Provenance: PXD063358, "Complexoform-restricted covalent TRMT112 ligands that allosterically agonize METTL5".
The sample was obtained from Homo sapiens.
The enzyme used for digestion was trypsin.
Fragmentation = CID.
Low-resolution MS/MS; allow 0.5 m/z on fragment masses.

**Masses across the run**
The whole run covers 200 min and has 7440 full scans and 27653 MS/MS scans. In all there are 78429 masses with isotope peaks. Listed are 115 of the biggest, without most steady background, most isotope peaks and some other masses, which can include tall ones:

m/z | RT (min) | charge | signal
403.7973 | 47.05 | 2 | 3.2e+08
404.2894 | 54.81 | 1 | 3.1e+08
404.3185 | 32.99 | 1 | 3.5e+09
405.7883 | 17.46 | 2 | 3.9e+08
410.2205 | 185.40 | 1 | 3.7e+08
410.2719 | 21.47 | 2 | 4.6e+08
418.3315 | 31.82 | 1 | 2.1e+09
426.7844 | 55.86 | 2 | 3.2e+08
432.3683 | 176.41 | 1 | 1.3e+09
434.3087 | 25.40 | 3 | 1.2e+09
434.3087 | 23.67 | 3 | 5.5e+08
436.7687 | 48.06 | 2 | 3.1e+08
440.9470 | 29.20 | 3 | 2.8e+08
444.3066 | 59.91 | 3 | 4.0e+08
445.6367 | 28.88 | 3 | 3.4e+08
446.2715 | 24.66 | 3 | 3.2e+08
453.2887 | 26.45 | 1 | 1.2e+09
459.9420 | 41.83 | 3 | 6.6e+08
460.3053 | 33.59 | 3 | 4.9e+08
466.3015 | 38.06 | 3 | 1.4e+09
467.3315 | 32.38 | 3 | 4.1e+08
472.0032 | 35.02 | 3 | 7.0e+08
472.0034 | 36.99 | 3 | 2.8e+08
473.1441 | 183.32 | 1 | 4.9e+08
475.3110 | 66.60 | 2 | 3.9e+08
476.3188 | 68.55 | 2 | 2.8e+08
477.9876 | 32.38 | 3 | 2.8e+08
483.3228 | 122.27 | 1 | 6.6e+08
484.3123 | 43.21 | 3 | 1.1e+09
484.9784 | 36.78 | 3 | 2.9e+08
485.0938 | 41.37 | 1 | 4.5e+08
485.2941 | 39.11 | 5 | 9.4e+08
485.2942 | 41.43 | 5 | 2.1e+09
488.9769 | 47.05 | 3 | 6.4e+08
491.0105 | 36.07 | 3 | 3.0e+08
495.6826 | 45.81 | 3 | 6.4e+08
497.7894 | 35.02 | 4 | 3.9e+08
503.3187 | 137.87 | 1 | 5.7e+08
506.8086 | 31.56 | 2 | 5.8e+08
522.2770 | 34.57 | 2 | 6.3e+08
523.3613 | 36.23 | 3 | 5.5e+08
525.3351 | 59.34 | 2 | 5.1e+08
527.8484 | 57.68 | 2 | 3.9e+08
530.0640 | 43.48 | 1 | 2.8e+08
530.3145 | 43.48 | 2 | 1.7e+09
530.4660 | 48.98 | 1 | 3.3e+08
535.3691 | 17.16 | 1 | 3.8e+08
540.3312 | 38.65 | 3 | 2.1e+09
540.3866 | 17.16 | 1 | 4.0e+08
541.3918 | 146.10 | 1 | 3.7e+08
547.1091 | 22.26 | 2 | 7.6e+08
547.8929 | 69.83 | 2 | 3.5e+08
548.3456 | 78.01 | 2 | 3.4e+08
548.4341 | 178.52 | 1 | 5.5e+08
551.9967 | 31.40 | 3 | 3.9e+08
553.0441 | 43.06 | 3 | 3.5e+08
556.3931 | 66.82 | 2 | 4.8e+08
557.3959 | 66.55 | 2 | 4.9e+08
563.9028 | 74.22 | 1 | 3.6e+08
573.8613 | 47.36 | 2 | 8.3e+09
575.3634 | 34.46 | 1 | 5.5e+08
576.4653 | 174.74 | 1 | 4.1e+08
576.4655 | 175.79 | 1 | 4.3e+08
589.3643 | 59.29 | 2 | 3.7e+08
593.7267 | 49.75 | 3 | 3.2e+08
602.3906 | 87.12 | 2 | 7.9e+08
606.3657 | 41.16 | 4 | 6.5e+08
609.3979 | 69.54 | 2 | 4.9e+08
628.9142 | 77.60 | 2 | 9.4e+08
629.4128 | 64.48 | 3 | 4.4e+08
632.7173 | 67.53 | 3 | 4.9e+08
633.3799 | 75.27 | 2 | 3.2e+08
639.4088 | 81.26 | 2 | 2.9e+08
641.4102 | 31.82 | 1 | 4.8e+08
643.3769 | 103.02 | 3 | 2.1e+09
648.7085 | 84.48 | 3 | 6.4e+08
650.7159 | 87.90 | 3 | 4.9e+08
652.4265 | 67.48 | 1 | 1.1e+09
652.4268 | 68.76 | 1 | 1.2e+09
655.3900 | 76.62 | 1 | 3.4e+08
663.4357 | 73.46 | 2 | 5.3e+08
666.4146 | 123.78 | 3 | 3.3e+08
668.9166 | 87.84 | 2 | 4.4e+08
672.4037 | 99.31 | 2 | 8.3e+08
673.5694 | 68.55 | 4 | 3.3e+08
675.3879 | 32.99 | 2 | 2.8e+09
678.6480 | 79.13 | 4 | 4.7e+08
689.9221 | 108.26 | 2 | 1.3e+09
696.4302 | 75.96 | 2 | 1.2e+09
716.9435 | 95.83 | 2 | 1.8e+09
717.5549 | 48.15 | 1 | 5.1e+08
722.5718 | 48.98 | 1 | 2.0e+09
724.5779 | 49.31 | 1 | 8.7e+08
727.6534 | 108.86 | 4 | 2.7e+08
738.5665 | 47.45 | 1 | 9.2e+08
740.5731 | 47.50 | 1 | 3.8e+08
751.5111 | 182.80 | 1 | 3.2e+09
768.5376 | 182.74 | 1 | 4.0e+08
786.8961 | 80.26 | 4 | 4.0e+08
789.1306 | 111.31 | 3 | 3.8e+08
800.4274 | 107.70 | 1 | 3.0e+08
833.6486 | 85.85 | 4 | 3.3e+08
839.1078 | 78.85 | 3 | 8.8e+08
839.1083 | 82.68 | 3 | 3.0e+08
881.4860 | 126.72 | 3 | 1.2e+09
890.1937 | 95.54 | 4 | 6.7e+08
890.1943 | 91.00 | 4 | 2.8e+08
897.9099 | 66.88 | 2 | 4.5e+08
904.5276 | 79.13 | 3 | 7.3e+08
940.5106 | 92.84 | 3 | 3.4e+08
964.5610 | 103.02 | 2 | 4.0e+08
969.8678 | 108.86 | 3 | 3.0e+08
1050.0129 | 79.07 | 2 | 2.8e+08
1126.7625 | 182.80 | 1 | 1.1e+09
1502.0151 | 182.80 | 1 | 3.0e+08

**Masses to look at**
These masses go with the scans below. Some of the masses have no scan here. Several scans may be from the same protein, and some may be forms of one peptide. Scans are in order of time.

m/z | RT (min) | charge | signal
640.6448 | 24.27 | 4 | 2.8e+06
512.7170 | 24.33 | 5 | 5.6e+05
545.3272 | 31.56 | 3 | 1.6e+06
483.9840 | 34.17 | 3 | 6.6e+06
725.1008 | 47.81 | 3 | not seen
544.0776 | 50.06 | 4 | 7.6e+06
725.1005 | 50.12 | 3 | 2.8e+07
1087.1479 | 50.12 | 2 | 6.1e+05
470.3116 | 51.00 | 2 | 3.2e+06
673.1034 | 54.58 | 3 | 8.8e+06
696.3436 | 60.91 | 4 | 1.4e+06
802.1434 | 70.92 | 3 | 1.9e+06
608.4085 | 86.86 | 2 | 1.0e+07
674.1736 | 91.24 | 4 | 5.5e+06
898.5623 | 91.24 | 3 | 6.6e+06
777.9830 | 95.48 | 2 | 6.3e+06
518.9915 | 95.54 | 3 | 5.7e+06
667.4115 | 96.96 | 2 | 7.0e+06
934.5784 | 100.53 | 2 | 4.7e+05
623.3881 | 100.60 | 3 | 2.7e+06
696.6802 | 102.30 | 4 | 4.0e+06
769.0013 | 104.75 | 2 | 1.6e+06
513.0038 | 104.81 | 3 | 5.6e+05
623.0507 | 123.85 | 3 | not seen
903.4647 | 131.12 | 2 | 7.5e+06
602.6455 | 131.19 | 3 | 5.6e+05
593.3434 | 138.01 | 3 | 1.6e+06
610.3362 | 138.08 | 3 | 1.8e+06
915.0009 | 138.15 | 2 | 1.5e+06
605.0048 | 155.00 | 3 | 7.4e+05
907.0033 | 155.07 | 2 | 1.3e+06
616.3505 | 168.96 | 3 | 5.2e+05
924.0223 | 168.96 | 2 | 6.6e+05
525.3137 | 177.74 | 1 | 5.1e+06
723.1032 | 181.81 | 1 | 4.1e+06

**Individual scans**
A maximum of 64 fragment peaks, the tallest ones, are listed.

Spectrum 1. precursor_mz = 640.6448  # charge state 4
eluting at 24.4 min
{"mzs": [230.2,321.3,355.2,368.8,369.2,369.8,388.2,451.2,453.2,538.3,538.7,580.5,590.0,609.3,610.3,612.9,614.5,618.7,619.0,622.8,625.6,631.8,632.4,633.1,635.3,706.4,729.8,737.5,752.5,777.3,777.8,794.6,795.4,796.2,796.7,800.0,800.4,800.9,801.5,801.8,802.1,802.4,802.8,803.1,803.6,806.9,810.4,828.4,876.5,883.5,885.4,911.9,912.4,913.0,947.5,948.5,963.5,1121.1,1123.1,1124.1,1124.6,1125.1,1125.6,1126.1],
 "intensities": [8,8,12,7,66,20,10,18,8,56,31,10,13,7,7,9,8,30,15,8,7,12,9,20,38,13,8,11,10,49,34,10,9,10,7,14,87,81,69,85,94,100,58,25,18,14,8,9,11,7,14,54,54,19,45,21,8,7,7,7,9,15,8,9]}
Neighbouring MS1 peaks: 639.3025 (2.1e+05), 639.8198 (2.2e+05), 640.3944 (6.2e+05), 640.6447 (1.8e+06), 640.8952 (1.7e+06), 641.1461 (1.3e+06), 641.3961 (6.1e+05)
Match: (tmtpro)-K(tmtpro)PATSSK(tmtpro)PGSAPSK(tmtpro) (high)
Protein: Zinc finger CCCH domain-containing protein 3 (ZC3H3, Q8IXZ2)
Annotation: b1++ 369.2; y2+ 538.3; y13++ 911.9; y10++ 777.3; y7+ 947.5; y3+ 635.3; b7+++ 538.7; b10+++ 618.7; y7+ iso1 948.5; y1+ 451.2; b7++ 806.9; b9+++ 590.0; y4+ 706.4; b1+ 737.5; y11++ 828.4; b11++ 963.5; b3++ 453.2

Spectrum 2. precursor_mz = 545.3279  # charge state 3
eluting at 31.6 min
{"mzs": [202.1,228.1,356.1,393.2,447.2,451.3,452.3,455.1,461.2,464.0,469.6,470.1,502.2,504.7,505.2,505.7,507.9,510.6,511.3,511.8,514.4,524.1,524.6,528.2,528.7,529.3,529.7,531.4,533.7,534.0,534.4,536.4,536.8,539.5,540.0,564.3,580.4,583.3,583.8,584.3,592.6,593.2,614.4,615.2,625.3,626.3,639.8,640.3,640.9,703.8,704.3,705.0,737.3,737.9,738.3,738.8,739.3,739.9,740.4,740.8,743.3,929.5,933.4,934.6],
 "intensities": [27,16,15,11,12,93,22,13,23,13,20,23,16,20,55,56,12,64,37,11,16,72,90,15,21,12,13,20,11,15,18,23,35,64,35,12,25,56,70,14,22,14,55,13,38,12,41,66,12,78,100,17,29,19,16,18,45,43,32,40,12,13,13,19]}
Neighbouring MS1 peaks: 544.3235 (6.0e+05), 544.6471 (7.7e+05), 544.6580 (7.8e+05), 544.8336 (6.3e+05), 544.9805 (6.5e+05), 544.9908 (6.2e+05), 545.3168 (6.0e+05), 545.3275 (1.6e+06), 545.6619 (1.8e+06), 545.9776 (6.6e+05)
Match: LNQIRPGLQYK(tmtpro) (high)
Protein: Spermatid perinuclear RNA-binding protein (STRBP, Q96SI9)
Annotation: y1+ 451.3; y9++ 703.8; y8++ 640.3; p-H2O+++ 539.5; b9++ 510.6; y7++ 583.3; y6++ 505.7; y2+ 614.4; b5+ 625.3; b10++ 592.6; y1+ iso1 452.3; b2+ 228.1; b3+ 356.1; y2+ iso1 615.2; y10+++ 507.9; b5+ iso1 626.3

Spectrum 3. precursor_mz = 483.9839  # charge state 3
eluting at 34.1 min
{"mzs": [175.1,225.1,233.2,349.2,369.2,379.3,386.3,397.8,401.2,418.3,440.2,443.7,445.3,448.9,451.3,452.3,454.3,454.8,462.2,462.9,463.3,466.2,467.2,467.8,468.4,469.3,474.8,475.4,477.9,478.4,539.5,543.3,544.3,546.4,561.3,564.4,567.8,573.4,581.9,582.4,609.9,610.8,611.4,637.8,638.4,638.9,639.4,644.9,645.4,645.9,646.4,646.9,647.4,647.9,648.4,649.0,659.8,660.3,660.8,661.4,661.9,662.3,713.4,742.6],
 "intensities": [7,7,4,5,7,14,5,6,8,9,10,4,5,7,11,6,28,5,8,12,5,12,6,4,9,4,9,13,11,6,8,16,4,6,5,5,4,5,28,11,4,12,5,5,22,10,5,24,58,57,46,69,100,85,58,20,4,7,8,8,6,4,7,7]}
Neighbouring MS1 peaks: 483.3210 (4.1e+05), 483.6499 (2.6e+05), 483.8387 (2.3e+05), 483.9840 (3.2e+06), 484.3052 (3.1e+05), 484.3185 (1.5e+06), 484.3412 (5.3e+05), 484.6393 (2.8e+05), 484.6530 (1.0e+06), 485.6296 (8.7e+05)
Match: (tmtpro)-K(tmtpro)GIPSALR (fairly high)
Protein: Carabin (TBC1D10C, Q8IV04)
Annotation: b6++ 581.9; b3++ 454.3; y5+ 543.3; b7++ 638.9; y1+ 175.1; y7+ 713.4; y5+ iso1 544.3

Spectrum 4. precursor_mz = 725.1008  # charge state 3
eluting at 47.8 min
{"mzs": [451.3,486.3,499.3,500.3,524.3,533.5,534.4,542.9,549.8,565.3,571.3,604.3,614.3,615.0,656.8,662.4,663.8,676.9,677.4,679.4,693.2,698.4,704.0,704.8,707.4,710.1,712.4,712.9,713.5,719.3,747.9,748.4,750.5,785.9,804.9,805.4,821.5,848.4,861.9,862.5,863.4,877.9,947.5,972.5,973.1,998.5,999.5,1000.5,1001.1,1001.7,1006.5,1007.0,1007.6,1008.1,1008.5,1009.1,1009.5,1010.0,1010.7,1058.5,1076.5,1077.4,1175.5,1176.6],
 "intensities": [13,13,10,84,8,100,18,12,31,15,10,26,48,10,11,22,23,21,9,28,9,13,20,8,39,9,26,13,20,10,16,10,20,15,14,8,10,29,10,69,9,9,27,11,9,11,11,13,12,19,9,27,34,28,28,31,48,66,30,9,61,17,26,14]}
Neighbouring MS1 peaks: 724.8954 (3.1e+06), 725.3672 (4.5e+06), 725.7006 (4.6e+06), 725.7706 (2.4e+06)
Match: (tmtpro)-K(tmtpro)LFSGPNAANNK(tmtpro) (high)
Protein: Spermatid perinuclear RNA-binding protein (STRBP, Q96SI9)
Annotation: b11++ 862.5; y3+ 679.4; b8++ 712.4; y10++ or y3-NH3+ 662.4; b7++ 676.9; y4+ 750.5; b9++ 747.9; y2+ 565.3; b10++ 804.9; y1+ 451.3; b4++ 542.9; b5++ 571.3; y5+ 821.5; b3++ 499.3

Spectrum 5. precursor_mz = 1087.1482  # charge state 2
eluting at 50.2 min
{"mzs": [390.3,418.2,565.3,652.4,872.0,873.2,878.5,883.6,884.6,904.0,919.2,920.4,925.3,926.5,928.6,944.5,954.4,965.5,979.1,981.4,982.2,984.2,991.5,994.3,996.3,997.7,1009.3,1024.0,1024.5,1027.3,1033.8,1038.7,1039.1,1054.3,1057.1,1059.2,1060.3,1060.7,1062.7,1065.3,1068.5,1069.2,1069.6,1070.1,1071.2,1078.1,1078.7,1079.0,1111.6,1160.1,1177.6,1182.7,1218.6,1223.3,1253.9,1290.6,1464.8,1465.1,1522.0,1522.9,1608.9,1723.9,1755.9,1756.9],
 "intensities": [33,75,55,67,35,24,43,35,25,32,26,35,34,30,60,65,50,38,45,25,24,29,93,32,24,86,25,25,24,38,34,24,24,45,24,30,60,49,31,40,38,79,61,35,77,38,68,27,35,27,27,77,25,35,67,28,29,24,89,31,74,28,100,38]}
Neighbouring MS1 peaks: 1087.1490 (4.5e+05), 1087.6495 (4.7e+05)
Match: (tmtpro)-LFSGPNAANNK(tmtpro)K(tmtpro) (high)
Protein: Spermatid perinuclear RNA-binding protein (STRBP, Q96SI9)
Annotation: y11+ 1755.9; b7+ 991.5; y9+ 1522.0; y3+ 997.7; y5+ 1182.7; b1+ 418.2; y10+ 1608.9; b3+ 652.4; y6+ 1253.9; b2+ 565.3; y11++ 878.5; y11+ iso1 1756.9; p-H2O++ 1078.1; y2+ 883.6; b6+ 920.4; y4+ 1111.6; a1+ 390.3; b8+ 1062.7; y9+ iso1 1522.9; y8+ 1464.8; b10+ 1290.6; y2+ iso1 884.6

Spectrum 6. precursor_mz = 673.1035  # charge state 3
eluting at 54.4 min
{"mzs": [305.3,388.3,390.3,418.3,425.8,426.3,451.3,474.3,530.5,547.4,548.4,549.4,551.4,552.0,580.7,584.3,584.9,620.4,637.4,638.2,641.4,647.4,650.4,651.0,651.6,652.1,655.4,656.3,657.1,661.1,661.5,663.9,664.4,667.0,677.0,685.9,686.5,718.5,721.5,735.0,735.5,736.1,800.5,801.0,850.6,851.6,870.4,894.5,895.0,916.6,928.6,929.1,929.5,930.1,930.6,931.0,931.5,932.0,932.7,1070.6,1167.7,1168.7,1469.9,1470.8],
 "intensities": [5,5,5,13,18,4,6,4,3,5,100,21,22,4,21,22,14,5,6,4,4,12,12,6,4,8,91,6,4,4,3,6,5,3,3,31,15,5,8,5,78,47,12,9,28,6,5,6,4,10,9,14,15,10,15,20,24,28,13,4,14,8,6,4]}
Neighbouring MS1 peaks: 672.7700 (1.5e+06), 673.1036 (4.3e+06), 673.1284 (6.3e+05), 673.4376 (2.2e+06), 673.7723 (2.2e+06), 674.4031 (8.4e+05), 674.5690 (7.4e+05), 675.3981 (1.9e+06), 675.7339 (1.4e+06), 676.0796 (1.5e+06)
Match: (tmtpro)-IK(tmtpro)PPGPTAVPK(tmtpro) (high)
Protein: Sex comb on midleg-like protein 2 (SCML2, Q9UQR0)
Annotation: y2+ 548.4; b9++ 735.5; b8++ 685.9; b2+ 850.6; y9++ 584.3; b5++ 551.4; y2+ iso1 549.4; b2++ 425.8; b3-NH3+ 930.6; y9+ 1167.7; b1+ 418.3; y10++ 800.5; b7++ 650.4; y3+ 647.4; y6+ 916.6; y9+ iso1 1168.7; y1+ 451.3; b9+ 1469.9; b2+ iso1 851.6; a1+ 390.3; y4+ 718.5; b7-H2O++ 641.4; y8+ 1070.6; b3++ 474.3; b9+ iso1 1470.8; b8-H2O++ 677.0

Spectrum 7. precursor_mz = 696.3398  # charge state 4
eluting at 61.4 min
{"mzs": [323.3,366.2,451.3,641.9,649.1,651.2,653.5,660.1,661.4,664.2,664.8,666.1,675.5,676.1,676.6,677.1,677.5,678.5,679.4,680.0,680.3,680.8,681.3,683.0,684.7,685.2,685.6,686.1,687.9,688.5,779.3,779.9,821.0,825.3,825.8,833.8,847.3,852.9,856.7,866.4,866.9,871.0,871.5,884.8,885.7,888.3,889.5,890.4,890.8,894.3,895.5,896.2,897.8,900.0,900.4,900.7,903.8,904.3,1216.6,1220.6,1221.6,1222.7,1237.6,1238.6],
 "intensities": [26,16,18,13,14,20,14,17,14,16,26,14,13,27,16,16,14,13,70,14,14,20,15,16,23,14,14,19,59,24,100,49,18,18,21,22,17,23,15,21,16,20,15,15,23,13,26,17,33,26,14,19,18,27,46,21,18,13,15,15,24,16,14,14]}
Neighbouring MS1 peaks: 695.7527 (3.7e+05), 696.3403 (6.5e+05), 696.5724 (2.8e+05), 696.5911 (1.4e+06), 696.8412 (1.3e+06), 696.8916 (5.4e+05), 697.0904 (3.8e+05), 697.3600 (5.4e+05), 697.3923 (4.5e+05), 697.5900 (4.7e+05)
Match: no confident match

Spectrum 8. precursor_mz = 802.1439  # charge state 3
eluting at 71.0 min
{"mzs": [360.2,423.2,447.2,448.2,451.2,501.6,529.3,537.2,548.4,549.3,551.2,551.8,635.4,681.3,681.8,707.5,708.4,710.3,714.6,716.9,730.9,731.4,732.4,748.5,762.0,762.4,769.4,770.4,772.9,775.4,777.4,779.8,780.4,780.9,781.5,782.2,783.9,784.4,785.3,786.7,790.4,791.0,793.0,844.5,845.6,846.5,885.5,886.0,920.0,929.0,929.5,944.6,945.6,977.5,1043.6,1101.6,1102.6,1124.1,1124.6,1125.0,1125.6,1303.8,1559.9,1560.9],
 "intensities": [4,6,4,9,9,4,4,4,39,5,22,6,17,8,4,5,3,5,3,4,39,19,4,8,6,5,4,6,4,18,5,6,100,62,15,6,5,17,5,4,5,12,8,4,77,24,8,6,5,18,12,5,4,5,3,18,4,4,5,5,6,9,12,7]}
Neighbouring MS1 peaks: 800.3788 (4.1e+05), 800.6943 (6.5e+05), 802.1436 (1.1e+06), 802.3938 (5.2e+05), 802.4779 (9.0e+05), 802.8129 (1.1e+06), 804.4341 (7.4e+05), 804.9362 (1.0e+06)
Match: (tmtpro)-RSPQQTVPYVVPLSPK(tmtpro) (high)
Protein: Sex comb on midleg-like protein 2 (SCML2, Q9UQR0)
Annotation: b11++ 780.4; y5+ 845.6; y2+ 548.4; b10++ 730.9; y5+ iso1 846.5; b7++ 551.2; b7+ 1101.6; y14++ or b14++ 929.0; y3+ 635.4; b11+ 1559.9; y9+ 1303.8; y1+ or b5++ 451.2; b9++ 681.3; y4+ 748.5; b13++ 885.5; b11+ iso1 1560.9; y5++ 423.2; y6+ 944.6; b15++ 977.5; y2+ iso1 549.3; b7+ iso1 1102.6; y6+ iso1 945.6; y7+ 1043.6

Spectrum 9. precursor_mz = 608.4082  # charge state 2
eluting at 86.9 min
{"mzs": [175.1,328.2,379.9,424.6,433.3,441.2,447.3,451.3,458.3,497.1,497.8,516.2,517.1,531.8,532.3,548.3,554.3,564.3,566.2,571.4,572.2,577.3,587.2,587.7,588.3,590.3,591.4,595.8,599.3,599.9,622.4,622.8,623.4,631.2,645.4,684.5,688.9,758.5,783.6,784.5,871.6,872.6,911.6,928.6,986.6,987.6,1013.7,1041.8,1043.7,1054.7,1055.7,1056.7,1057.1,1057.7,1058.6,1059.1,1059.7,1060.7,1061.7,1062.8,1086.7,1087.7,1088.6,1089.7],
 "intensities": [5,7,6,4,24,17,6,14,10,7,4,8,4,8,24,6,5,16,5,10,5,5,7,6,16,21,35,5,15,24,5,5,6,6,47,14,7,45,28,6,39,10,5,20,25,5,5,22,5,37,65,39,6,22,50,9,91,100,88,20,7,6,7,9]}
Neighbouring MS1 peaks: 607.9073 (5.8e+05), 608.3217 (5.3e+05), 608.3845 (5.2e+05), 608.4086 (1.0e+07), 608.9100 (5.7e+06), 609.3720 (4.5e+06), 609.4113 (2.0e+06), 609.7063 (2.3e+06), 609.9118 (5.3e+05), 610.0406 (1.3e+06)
Match: (tmtpro)-QVLILGLR (high)
Protein: HAUS augmin-like complex subunit 5 (HAUS5, O94927)
Annotation: b3+ 645.4; b4+ 758.5; b5+ 871.6; y7+ 783.6; b2+ 532.3; b1+ 433.3; b7+ 1041.8; b6+ 928.6; y4-NH3+ 441.2; p-H2O++ 599.3; y6+ 684.5; y4+ 458.3; y5+ 571.4; b5+ iso1 872.6; y3-NH3+ 328.2; y7+ iso1 784.5; y1+ 175.1; a7+ 1013.7; b6-NH3+ 911.6; y5+ iso1 572.2

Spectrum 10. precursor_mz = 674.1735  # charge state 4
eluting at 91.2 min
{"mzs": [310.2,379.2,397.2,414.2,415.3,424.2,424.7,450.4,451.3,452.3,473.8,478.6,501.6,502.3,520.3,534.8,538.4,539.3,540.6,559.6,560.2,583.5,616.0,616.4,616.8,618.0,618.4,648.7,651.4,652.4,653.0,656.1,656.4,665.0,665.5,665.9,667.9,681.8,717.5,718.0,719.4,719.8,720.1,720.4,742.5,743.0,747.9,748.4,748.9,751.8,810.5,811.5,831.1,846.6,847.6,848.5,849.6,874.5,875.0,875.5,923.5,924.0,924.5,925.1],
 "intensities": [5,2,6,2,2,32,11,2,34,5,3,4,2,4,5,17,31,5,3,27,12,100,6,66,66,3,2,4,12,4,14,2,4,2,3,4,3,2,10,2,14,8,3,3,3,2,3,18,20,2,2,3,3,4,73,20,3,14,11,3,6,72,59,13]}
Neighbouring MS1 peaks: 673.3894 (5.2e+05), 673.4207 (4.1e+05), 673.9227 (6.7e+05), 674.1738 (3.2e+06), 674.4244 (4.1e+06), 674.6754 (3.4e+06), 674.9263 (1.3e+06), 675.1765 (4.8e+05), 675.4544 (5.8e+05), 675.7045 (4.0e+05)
Match: (tmtpro)-QSSK(tmtpro)PVVVSVGAVPVLSK(tmtpro) (high)
Protein: Selenocysteine insertion sequence-binding protein 2 (SECISBP2, Q96T21)
Annotation: y5+ 847.6; b13++ 924.0; y1+ 451.3; y5++ 424.2; y2+ 538.4; y5+ iso1 848.5; b12++ 874.5; y3+ 651.4; b8++ 717.5; y1+ iso1 452.3; y2+ iso1 539.3; b2-H2O+ 502.3; y3+ iso1 652.4

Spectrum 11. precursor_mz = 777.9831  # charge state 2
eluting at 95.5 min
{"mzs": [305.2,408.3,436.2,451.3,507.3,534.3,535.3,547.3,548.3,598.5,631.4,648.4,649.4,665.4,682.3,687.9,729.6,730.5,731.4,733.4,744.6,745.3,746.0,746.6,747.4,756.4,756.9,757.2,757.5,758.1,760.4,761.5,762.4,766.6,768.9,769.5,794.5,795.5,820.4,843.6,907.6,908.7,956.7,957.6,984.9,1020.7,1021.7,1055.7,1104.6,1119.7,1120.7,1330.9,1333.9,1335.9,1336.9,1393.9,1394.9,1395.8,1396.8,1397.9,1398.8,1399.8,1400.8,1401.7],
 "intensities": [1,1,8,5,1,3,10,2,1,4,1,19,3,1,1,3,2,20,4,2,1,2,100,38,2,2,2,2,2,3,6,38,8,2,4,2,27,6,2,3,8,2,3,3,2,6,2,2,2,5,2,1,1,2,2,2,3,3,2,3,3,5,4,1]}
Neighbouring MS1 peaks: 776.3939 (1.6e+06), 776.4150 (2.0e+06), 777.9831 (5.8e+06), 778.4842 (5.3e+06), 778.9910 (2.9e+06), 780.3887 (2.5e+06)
Match: (tmtpro)-MVLLPVM(ox)K(tmtpro) (high)
Protein: Spermatid perinuclear RNA-binding protein (STRBP, Q96SI9)
Annotation: b4+ 761.5; y4+ 794.5; b3+ 648.4; b2+ 535.3; y5+ 907.6; b1+ 436.2; b4+ iso1 762.4; y6+ 1020.7; y4+ iso1 795.5; y7+ 1119.7; y1+ 451.3; y2+ 598.5; p-H2O++ 768.9; b6+ 957.6; b3+ iso1 649.4; a4+ 733.4; y7+ iso1 1120.7; y5+ iso1 908.7; y6+ iso1 1021.7

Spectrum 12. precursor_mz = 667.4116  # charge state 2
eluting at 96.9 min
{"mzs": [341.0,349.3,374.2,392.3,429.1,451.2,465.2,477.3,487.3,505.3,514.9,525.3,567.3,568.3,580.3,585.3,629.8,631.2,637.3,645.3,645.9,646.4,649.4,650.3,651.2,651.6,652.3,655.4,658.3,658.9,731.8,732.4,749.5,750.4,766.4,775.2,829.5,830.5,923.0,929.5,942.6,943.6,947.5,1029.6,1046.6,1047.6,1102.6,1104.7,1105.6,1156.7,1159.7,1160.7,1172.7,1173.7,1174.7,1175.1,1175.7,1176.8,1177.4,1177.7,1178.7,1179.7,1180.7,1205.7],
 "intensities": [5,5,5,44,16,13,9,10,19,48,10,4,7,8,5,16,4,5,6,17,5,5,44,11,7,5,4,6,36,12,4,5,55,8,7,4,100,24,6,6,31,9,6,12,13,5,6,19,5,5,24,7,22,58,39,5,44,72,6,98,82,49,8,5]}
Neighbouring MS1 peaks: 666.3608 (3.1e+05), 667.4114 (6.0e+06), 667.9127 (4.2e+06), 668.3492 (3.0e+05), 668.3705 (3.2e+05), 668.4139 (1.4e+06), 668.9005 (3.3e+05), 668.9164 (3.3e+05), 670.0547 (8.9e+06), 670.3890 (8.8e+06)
Match: (tmtpro)-SLPFPTVLR (high)
Protein: Carabin (TBC1D10C, Q8IV04)
Annotation: y7+ 829.5; b4+ 749.5; b2+ 505.3; b1+ 392.3; p-H2O++ 658.3; y8+ 942.6; y7+ iso1 830.5; b8+ 1159.7; b2-H2O+ 487.3; y5+ 585.3; b7+ 1046.6; b7-NH3+ 1029.6; a2+ 477.3; y8+ iso1 943.6; y5-NH3+ 568.3; b4+ iso1 750.4; y5-H2O+ 567.3; b8+ iso1 1160.7; b6-H2O+ 929.5; b6+ 947.5; y6+ 732.4; b7+ iso1 1047.6

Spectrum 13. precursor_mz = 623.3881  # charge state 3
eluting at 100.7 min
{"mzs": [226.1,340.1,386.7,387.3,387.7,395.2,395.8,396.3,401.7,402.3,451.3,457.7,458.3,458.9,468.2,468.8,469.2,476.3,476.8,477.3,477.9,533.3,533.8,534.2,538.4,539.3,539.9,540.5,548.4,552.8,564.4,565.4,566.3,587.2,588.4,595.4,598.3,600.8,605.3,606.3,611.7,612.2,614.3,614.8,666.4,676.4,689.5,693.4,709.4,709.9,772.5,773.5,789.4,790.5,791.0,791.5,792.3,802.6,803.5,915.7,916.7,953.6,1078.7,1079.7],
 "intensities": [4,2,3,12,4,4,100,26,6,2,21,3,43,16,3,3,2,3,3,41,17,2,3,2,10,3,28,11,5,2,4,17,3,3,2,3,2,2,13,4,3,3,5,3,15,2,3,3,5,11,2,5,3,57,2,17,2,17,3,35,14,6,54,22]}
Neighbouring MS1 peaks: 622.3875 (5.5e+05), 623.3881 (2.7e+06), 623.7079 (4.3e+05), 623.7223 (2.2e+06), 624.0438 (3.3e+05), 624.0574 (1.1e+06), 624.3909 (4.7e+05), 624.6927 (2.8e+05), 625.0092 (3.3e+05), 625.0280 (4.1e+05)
Match: (tmtpro)-LITGIIYPQNK(tmtpro) (high)
Protein: Calpain-7 (CAPN7, Q9Y6W3)
Annotation: y4++ 395.8; y4+ 790.5; b7+ 1078.7; b6++ 458.3; y5++ 477.3; b6+ 915.7; b7++ 539.9; b7+ iso1 1079.7; y1+ 451.3; y2+ 565.4; b5+ 802.6; b6+ iso1 916.7; b10++ 709.9; y5+ 953.6; y2-NH3+ 548.4; y4-NH3+ 773.5; y3+ 693.4; b4+ 689.5; y6++ 533.8; y2+ iso1 566.3; b5+ iso1 803.5; y3-NH3+ 676.4; y4-H2O+ 772.5

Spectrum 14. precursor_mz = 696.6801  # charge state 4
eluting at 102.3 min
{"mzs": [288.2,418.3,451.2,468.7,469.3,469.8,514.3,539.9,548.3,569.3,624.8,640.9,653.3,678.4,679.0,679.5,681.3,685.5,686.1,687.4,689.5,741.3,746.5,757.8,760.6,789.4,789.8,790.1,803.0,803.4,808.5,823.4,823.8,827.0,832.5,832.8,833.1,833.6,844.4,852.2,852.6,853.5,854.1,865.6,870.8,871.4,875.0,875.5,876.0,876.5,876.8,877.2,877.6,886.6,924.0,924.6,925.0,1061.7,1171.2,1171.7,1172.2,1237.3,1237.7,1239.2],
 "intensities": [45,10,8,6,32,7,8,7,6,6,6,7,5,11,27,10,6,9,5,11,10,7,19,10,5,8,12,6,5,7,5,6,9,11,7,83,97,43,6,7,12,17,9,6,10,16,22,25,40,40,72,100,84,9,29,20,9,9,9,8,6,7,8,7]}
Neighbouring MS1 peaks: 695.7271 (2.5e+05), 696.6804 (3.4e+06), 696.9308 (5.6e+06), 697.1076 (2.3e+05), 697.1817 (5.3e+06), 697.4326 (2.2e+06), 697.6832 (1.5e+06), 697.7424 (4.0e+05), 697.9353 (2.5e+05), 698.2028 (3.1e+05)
Match: (tmtpro)-LSK(tmtpro)PTLENLTPVVLRPEIR (high)
Protein: Caspase-9 (CASP9, P55211)
Annotation: b17+++ 833.1; y2+ 288.2; y15++ 876.0; b3++ 469.3; y16++ 924.0; b8++ 746.5; b10++ 853.5; b1+ 418.3; b7++ 689.5; b15+++ 757.8; b18+++ 870.8; y9-NH3+ 1061.7; y4+ 514.3; y9++ 539.9; b6++ 624.8; y7-NH3+ 865.6; y5-NH3+ 653.3; b9++ 803.0

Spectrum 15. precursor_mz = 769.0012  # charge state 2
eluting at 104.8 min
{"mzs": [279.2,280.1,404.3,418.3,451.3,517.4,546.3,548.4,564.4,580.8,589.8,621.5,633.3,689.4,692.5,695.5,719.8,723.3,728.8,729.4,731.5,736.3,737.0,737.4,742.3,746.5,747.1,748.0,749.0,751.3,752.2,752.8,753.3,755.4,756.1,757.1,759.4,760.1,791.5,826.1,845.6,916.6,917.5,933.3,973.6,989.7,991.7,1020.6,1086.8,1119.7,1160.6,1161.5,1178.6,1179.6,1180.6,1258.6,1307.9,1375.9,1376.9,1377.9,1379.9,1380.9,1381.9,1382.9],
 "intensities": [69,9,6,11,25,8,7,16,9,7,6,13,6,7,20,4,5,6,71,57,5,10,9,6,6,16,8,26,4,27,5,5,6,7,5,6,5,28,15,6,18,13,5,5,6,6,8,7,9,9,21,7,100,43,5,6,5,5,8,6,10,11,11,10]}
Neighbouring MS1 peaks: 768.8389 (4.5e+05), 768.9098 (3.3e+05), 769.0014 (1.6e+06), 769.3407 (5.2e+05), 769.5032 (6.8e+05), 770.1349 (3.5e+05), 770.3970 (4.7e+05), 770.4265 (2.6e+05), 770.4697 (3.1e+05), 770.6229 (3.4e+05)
Match: (tmtpro)-LQSIVAGLK(tmtpro) (high)
Protein: Retinoblastoma-like protein 1 (RBL1, P28749)
Annotation: b4-NH3+ 729.4; p-H2O++ 760.1; y1+ 451.3; y4+ 692.5; b5+ 845.6; b4+ 746.5; y5+ 791.5; b6+ 916.6; y3+ 621.5; b1+ 418.3; y8+ 1119.7; y2+ 564.4; b8+ 1086.8; y7+ 991.7; b2+ 546.3; b3+ 633.3; b6+ iso1 917.5

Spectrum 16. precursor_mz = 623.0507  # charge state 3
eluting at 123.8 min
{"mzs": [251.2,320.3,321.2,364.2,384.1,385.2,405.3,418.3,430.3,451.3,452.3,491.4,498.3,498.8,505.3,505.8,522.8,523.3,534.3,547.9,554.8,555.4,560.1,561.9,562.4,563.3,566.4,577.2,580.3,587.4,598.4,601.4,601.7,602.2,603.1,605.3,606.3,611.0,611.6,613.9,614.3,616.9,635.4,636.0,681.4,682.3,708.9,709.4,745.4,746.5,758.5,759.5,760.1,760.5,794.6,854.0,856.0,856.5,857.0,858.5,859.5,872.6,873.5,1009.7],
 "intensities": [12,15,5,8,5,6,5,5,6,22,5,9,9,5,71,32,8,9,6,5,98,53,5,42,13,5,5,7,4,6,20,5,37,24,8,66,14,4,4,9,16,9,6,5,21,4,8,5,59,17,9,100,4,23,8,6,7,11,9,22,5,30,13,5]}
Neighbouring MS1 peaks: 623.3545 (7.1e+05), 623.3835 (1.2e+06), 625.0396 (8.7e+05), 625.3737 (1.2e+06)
Match: (tmtpro)-ILLDIHIFM(ox)K(tmtpro) (high)
Protein: Cytoskeleton-associated protein 5 (CKAP5, Q14008)
Annotation: b4+ 759.5; y6++ 554.8; b6++ 505.3; y3+ 745.4; b7++ 561.9; b5+ 872.6; y1+ 451.3; y4+ 858.5; y2+ 598.4; y3+ iso1 746.5; b5+ iso1 873.5; y5++ 498.3; b9++ 708.9; b8++ 635.4; b1+ 418.3; y4+ iso1 859.5; y1+ iso1 452.3; b6+ 1009.7; y2-H2O+ 580.3

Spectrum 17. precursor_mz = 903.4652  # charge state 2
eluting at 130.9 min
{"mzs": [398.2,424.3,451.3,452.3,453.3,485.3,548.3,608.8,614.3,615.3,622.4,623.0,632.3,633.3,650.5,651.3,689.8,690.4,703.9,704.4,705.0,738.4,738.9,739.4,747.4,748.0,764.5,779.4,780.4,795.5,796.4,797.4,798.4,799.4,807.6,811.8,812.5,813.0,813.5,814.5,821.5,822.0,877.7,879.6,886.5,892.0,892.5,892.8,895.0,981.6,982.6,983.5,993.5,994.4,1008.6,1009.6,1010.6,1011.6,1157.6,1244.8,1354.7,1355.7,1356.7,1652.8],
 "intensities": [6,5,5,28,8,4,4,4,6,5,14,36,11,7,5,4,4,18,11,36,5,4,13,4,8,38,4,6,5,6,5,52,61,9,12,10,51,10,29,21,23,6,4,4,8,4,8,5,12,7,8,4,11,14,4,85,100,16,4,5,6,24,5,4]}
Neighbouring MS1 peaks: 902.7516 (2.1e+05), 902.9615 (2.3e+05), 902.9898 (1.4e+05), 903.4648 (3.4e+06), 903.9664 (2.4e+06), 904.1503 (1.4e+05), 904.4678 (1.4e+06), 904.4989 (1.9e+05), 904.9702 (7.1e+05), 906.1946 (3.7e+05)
Match: (tmtpro)-FPTYPVPHYSFF (high)
Protein: Spermatid perinuclear RNA-binding protein (STRBP, Q96SI9)
Annotation: b6+ 1009.6; y6+ 797.4; b4+ 813.5; b1+ 452.3; a3+ or b8++ 622.4; b3-H2O+ 632.3; b9++ 703.9; y8+ 993.5; b5-H2O+ 892.5; b1+ iso1 453.3; a6+ 981.6; y11+ 1354.7; b4-H2O+ 795.5; y6-H2O+ 779.4; b3+ 650.5; a1+ 424.3

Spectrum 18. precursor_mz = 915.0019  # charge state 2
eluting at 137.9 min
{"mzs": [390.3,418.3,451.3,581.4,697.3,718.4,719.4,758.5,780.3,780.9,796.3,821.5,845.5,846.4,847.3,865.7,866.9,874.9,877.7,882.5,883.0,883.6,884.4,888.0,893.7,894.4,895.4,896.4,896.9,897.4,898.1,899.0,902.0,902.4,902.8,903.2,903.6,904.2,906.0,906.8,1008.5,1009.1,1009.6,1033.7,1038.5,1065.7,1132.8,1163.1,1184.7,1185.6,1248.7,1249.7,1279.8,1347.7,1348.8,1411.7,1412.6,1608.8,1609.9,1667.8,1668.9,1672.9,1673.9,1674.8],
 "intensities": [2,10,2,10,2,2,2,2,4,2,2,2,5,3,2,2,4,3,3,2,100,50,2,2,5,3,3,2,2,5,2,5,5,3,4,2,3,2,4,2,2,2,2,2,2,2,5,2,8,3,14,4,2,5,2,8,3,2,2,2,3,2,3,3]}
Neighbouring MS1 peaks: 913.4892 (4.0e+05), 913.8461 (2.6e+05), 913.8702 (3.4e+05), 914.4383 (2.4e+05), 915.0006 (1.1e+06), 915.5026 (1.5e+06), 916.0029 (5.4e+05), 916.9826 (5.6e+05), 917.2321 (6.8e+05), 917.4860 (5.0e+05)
Match: (tmtpro)-LYPLEIVFGM(ox)NGR (fairly high)
Protein: Exosome complex component RRP40 (EXOSC3, Q9NQT5)
Annotation: y11+ 1248.7; b2+ 581.4; b1+ 418.3; y12+ 1411.7; b7+ 1132.8; y11+ iso1 1249.7; p-H2O++ 906.0; b5-H2O+ 902.4; y12+ iso1 1412.6; a1+ 390.3; b8+ 1279.8; b6+ 1033.7

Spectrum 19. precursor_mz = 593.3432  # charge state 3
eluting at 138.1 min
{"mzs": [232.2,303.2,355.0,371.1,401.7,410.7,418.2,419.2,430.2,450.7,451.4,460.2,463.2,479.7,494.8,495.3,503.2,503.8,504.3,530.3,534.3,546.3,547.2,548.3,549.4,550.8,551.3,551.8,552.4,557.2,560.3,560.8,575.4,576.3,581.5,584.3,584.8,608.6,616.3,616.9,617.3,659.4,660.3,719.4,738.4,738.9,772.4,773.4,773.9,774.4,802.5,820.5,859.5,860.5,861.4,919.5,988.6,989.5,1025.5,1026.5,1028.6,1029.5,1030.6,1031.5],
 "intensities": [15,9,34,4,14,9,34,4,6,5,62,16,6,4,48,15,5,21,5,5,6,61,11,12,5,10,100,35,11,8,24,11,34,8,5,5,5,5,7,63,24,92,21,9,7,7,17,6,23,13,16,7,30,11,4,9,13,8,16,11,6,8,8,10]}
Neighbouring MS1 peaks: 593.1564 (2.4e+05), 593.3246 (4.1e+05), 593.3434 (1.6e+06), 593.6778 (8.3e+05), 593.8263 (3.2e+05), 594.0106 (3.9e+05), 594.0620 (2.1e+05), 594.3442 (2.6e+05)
Match: (tmtpro)-MLGLTVSLIQDAGR (high)
Protein: Peptidyl-tRNA hydrolase 2, mitochondrial (PTRH2, Q9Y3E5)
Annotation: b8-H2O++ 551.3; y6+ 659.4; b9++ 616.9; y5+ 546.3; b7-H2O++ 494.8; y4+ 418.2; y8+ 859.5; b8++ 560.3; b12++ 773.9; b7++ 503.8; y6+ iso1 660.3; y7+ 772.4; b5-H2O+ or b13++ 802.5; y2+ 232.2; b7-H2O+ 988.6; y8+ iso1 860.5; y5+ iso1 547.2; b4+ 719.4; b6+ 919.5; y3+ 303.2; b7-H2O+ iso1 989.5; b11++ 738.4; b5+ 820.5; y7+ iso1 773.4; y8++ 430.2; y10++ 530.3; b2+ 549.4; y4+ iso1 419.2; y9++ 479.7

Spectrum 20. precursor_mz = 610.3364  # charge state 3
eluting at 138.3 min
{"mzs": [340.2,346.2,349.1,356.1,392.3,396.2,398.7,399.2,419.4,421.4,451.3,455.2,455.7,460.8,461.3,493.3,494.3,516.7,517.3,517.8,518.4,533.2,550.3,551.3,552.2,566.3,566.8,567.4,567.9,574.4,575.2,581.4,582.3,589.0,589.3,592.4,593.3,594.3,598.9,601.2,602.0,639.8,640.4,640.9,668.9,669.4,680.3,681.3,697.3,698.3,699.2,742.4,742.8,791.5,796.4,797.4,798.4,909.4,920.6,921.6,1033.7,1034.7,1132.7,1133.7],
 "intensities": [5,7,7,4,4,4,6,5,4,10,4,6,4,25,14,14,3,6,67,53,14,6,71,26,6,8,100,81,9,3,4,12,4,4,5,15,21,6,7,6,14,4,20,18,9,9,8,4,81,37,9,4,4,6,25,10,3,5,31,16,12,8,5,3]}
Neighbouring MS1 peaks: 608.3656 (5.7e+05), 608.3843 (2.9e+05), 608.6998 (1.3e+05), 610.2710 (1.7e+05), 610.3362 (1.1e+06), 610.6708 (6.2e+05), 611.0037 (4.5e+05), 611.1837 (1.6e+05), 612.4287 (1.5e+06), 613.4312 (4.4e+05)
Same neutral mass as scan 18, at another charge and at about the same time. The peaks in common include that scan's b2+, b6+ and b7+.
Match: (tmtpro)-LYPLEIVFGM(ox)NGR (high)
Protein: Exosome complex component RRP40 (EXOSC3, Q9NQT5)
Annotation: b7++ 566.8; y6+ 697.3; y5+ 550.3; b6++ 517.3; y6+ iso1 698.3; b5+ 920.6; y5+ iso1 551.3; y7+ 796.4; b5++ 460.8; b8++ 640.4; b5+ iso1 921.6; y4+ 493.3; b6+ 1033.7; b2+ 581.4; y7+ iso1 797.4; b9++ 668.9; y6-NH3+ 680.3; b6+ iso1 1034.7; y3+ 346.2; y6++ 349.1; y5-NH3+ 533.2; b4+ 791.5; y7++ 398.7; y8++ 455.2; b7+ 1132.7; y8+ 909.4; b2+ iso1 582.3; y6-NH3+ iso1 681.3; b7+ iso1 1133.7; y4+ iso1 494.3

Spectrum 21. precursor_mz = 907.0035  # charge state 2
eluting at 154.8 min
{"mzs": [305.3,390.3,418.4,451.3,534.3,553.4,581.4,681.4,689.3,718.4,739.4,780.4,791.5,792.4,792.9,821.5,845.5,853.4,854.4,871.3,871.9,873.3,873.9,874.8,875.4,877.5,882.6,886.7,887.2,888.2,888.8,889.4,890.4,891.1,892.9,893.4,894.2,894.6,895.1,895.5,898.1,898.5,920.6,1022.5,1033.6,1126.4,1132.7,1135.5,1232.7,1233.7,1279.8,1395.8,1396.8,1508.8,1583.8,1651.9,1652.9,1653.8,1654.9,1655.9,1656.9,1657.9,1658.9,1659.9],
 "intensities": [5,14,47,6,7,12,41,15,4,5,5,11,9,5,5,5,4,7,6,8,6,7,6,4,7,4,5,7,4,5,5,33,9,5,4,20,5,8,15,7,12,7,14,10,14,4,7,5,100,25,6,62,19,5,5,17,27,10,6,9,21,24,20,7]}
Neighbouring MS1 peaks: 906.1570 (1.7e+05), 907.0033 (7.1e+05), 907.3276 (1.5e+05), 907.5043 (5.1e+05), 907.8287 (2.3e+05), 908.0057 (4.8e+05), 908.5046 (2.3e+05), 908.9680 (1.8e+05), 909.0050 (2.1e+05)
Against scan 20, this peptide measures about 15.99 Da lighter. The peaks in common include scan 20's b2+, b4+, b5+, b6+ and b7+. Moved by the same mass: that scan's y5+ to 534.3, y6+ to 681.4, y7+ to 780.4, y8+ to 893.4.
Match: (tmtpro)-LYPLEIVFGMNGR (high)
Protein: Exosome complex component RRP40 (EXOSC3, Q9NQT5)
Annotation: y11+ 1232.7; y12+ 1395.8; b1+ 418.4; b2+ 581.4; y11+ iso1 1233.7; y8+ 893.4; y12+ iso1 1396.8; y6+ 681.4; a1+ 390.3; b6+ 1033.6; b5+ 920.6; a2+ 553.4; p-H2O++ 898.1; y7+ 780.4; y9+ 1022.5; b4+ 791.5; b7+ 1132.7; y5+ 534.3; b8+ 1279.8; b4+ iso1 792.4; y10+ 1135.5

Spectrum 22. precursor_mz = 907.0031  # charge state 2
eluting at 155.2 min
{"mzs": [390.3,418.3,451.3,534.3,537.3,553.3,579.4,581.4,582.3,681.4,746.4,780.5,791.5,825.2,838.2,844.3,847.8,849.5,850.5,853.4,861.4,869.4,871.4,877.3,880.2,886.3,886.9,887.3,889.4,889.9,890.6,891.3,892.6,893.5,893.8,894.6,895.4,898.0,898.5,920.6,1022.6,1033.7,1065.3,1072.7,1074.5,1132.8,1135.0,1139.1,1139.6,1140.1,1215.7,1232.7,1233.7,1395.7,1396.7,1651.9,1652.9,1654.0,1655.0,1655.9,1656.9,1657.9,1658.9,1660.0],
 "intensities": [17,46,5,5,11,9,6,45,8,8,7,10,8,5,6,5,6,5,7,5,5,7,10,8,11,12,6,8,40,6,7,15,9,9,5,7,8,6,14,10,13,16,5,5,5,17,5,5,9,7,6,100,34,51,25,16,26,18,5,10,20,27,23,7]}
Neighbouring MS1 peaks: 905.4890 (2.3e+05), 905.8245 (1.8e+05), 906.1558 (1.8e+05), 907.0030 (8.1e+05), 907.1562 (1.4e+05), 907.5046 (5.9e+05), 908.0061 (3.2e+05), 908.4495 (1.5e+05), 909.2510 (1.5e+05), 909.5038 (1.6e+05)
The same precursor as scan 21 and at about the same time. Shared peaks include that scan's b7+, y5+, y6+, y7+, y8+, y9+, y11+ and y12+.
Match: (tmtpro)-LYPLEIVFGMNGR (high)
Protein: Exosome complex component RRP40 (EXOSC3, Q9NQT5)
Annotation: y11+ 1232.7; y12+ 1395.7; b1+ 418.3; b2+ 581.4; y11+ iso1 1233.7; y12+ iso1 1396.7; a1+ 390.3; b7+ 1132.8; b6+ 1033.7; y9+ 1022.6; y7+ 780.5; b5+ 920.6; a5+ 892.6; a2+ 553.3; y8+ 893.5; b2+ iso1 582.3; y6+ 681.4; b4+ 791.5; y11-NH3+ 1215.7; p-H2O++ 898.0; y5+ 534.3

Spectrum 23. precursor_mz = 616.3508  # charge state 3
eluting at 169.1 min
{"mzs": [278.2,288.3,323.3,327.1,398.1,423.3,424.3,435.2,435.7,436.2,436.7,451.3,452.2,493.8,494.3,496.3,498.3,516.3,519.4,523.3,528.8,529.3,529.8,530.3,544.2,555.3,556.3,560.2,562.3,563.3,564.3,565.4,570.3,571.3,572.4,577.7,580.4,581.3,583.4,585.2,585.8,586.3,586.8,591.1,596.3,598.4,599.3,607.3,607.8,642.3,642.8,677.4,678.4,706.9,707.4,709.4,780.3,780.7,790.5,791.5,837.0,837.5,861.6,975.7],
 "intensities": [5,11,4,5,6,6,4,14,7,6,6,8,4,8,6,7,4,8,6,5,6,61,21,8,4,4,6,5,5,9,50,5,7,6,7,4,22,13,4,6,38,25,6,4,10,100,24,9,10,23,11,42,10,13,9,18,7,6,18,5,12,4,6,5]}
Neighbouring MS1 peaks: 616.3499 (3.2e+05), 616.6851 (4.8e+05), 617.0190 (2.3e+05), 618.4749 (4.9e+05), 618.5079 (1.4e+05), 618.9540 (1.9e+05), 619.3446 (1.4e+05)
Match: (tmtpro)-GAYIYNALIEFIR (high)
Protein: Threonine--tRNA ligase 1, cytoplasmic (TARS1, P26639)
Annotation: b7++ 529.3; y4+ 564.3; y5+ 677.4; b8++ 585.8; b9++ 642.3; b4+ 709.4; y6+ 790.5; y3+ 435.2; b10++ 706.9; b12++ 837.0; y2+ 288.3; b3+ 596.3; y5+ iso1 678.4; b6++ 493.8; y7+ 861.6; y8+ 975.7; y6+ iso1 791.5; y4+ iso1 565.4

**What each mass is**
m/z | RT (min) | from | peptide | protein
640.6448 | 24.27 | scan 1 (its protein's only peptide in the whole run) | (tmtpro)-K(tmtpro)PATSSK(tmtpro)PGSAPSK(tmtpro) | ZC3H3 (rests on one peptide)
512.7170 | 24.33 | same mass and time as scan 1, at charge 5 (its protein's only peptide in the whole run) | (tmtpro)-K(tmtpro)PATSSK(tmtpro)PGSAPSK(tmtpro) | ZC3H3 (rests on one peptide)
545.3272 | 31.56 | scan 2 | LNQIRPGLQYK(tmtpro) | STRBP
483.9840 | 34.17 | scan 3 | (tmtpro)-K(tmtpro)GIPSALR | TBC1D10C
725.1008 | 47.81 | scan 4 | (tmtpro)-K(tmtpro)LFSGPNAANNK(tmtpro) | STRBP
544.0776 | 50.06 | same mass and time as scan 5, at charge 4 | (tmtpro)-LFSGPNAANNK(tmtpro)K(tmtpro) | STRBP
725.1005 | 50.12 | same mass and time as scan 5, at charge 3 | (tmtpro)-LFSGPNAANNK(tmtpro)K(tmtpro) | STRBP
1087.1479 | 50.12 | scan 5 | (tmtpro)-LFSGPNAANNK(tmtpro)K(tmtpro) | STRBP
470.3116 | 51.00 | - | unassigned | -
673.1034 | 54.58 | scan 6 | (tmtpro)-IK(tmtpro)PPGPTAVPK(tmtpro) | SCML2
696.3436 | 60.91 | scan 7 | unassigned | -
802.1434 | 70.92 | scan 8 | (tmtpro)-RSPQQTVPYVVPLSPK(tmtpro) | SCML2
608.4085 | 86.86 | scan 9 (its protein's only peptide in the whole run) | (tmtpro)-QVLILGLR | HAUS5 (rests on one peptide)
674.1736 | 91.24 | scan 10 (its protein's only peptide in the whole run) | (tmtpro)-QSSK(tmtpro)PVVVSVGAVPVLSK(tmtpro) | SECISBP2 (rests on one peptide)
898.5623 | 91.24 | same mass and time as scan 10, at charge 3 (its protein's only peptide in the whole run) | (tmtpro)-QSSK(tmtpro)PVVVSVGAVPVLSK(tmtpro) | SECISBP2 (rests on one peptide)
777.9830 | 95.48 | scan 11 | (tmtpro)-MVLLPVM(ox)K(tmtpro) | STRBP
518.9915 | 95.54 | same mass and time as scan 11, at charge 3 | (tmtpro)-MVLLPVM(ox)K(tmtpro) | STRBP
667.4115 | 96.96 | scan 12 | (tmtpro)-SLPFPTVLR | TBC1D10C
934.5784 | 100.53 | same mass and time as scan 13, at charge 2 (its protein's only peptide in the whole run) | (tmtpro)-LITGIIYPQNK(tmtpro) | CAPN7 (rests on one peptide)
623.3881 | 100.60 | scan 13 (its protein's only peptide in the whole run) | (tmtpro)-LITGIIYPQNK(tmtpro) | CAPN7 (rests on one peptide)
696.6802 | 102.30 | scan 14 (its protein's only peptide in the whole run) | (tmtpro)-LSK(tmtpro)PTLENLTPVVLRPEIR | CASP9 (rests on one peptide)
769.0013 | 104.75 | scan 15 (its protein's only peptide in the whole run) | (tmtpro)-LQSIVAGLK(tmtpro) | RBL1 (rests on one peptide)
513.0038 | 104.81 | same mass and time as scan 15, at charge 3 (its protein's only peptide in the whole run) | (tmtpro)-LQSIVAGLK(tmtpro) | RBL1 (rests on one peptide)
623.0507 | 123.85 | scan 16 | (tmtpro)-ILLDIHIFM(ox)K(tmtpro) | CKAP5
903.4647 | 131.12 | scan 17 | (tmtpro)-FPTYPVPHYSFF | STRBP
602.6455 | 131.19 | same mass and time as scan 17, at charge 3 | (tmtpro)-FPTYPVPHYSFF | STRBP
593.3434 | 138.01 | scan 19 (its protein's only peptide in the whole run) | (tmtpro)-MLGLTVSLIQDAGR | PTRH2 (rests on one peptide)
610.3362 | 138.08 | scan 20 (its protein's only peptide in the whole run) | (tmtpro)-LYPLEIVFGM(ox)NGR | EXOSC3 (rests on one peptide)
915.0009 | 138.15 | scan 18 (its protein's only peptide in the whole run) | (tmtpro)-LYPLEIVFGM(ox)NGR | EXOSC3 (rests on one peptide)
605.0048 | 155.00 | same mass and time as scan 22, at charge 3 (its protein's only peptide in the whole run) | (tmtpro)-LYPLEIVFGMNGR | EXOSC3 (rests on one peptide)
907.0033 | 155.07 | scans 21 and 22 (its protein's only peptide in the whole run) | (tmtpro)-LYPLEIVFGMNGR | EXOSC3 (rests on one peptide)
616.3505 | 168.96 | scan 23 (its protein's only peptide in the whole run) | (tmtpro)-GAYIYNALIEFIR | TARS1 (rests on one peptide)
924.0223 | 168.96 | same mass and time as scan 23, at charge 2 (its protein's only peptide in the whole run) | (tmtpro)-GAYIYNALIEFIR | TARS1 (rests on one peptide)
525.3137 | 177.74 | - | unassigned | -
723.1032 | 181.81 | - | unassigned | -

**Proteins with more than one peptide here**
- Scans 2, 4, 5, 11 and 17: 5 peptides of Spermatid perinuclear RNA-binding protein (STRBP, Q96SI9). These scans cover residues 395-405, 573-585 and 653-672 of its 672 residues.
- Scans 3 and 12: 2 peptides of Carabin (TBC1D10C, Q8IV04). These scans cover residues 91-98 and 263-271 of its 446 residues.
- Scans 6 and 8: 2 peptides of Sex comb on midleg-like protein 2 (SCML2, Q9UQR0). These scans cover residues 286-296 and 498-513 of its 700 residues.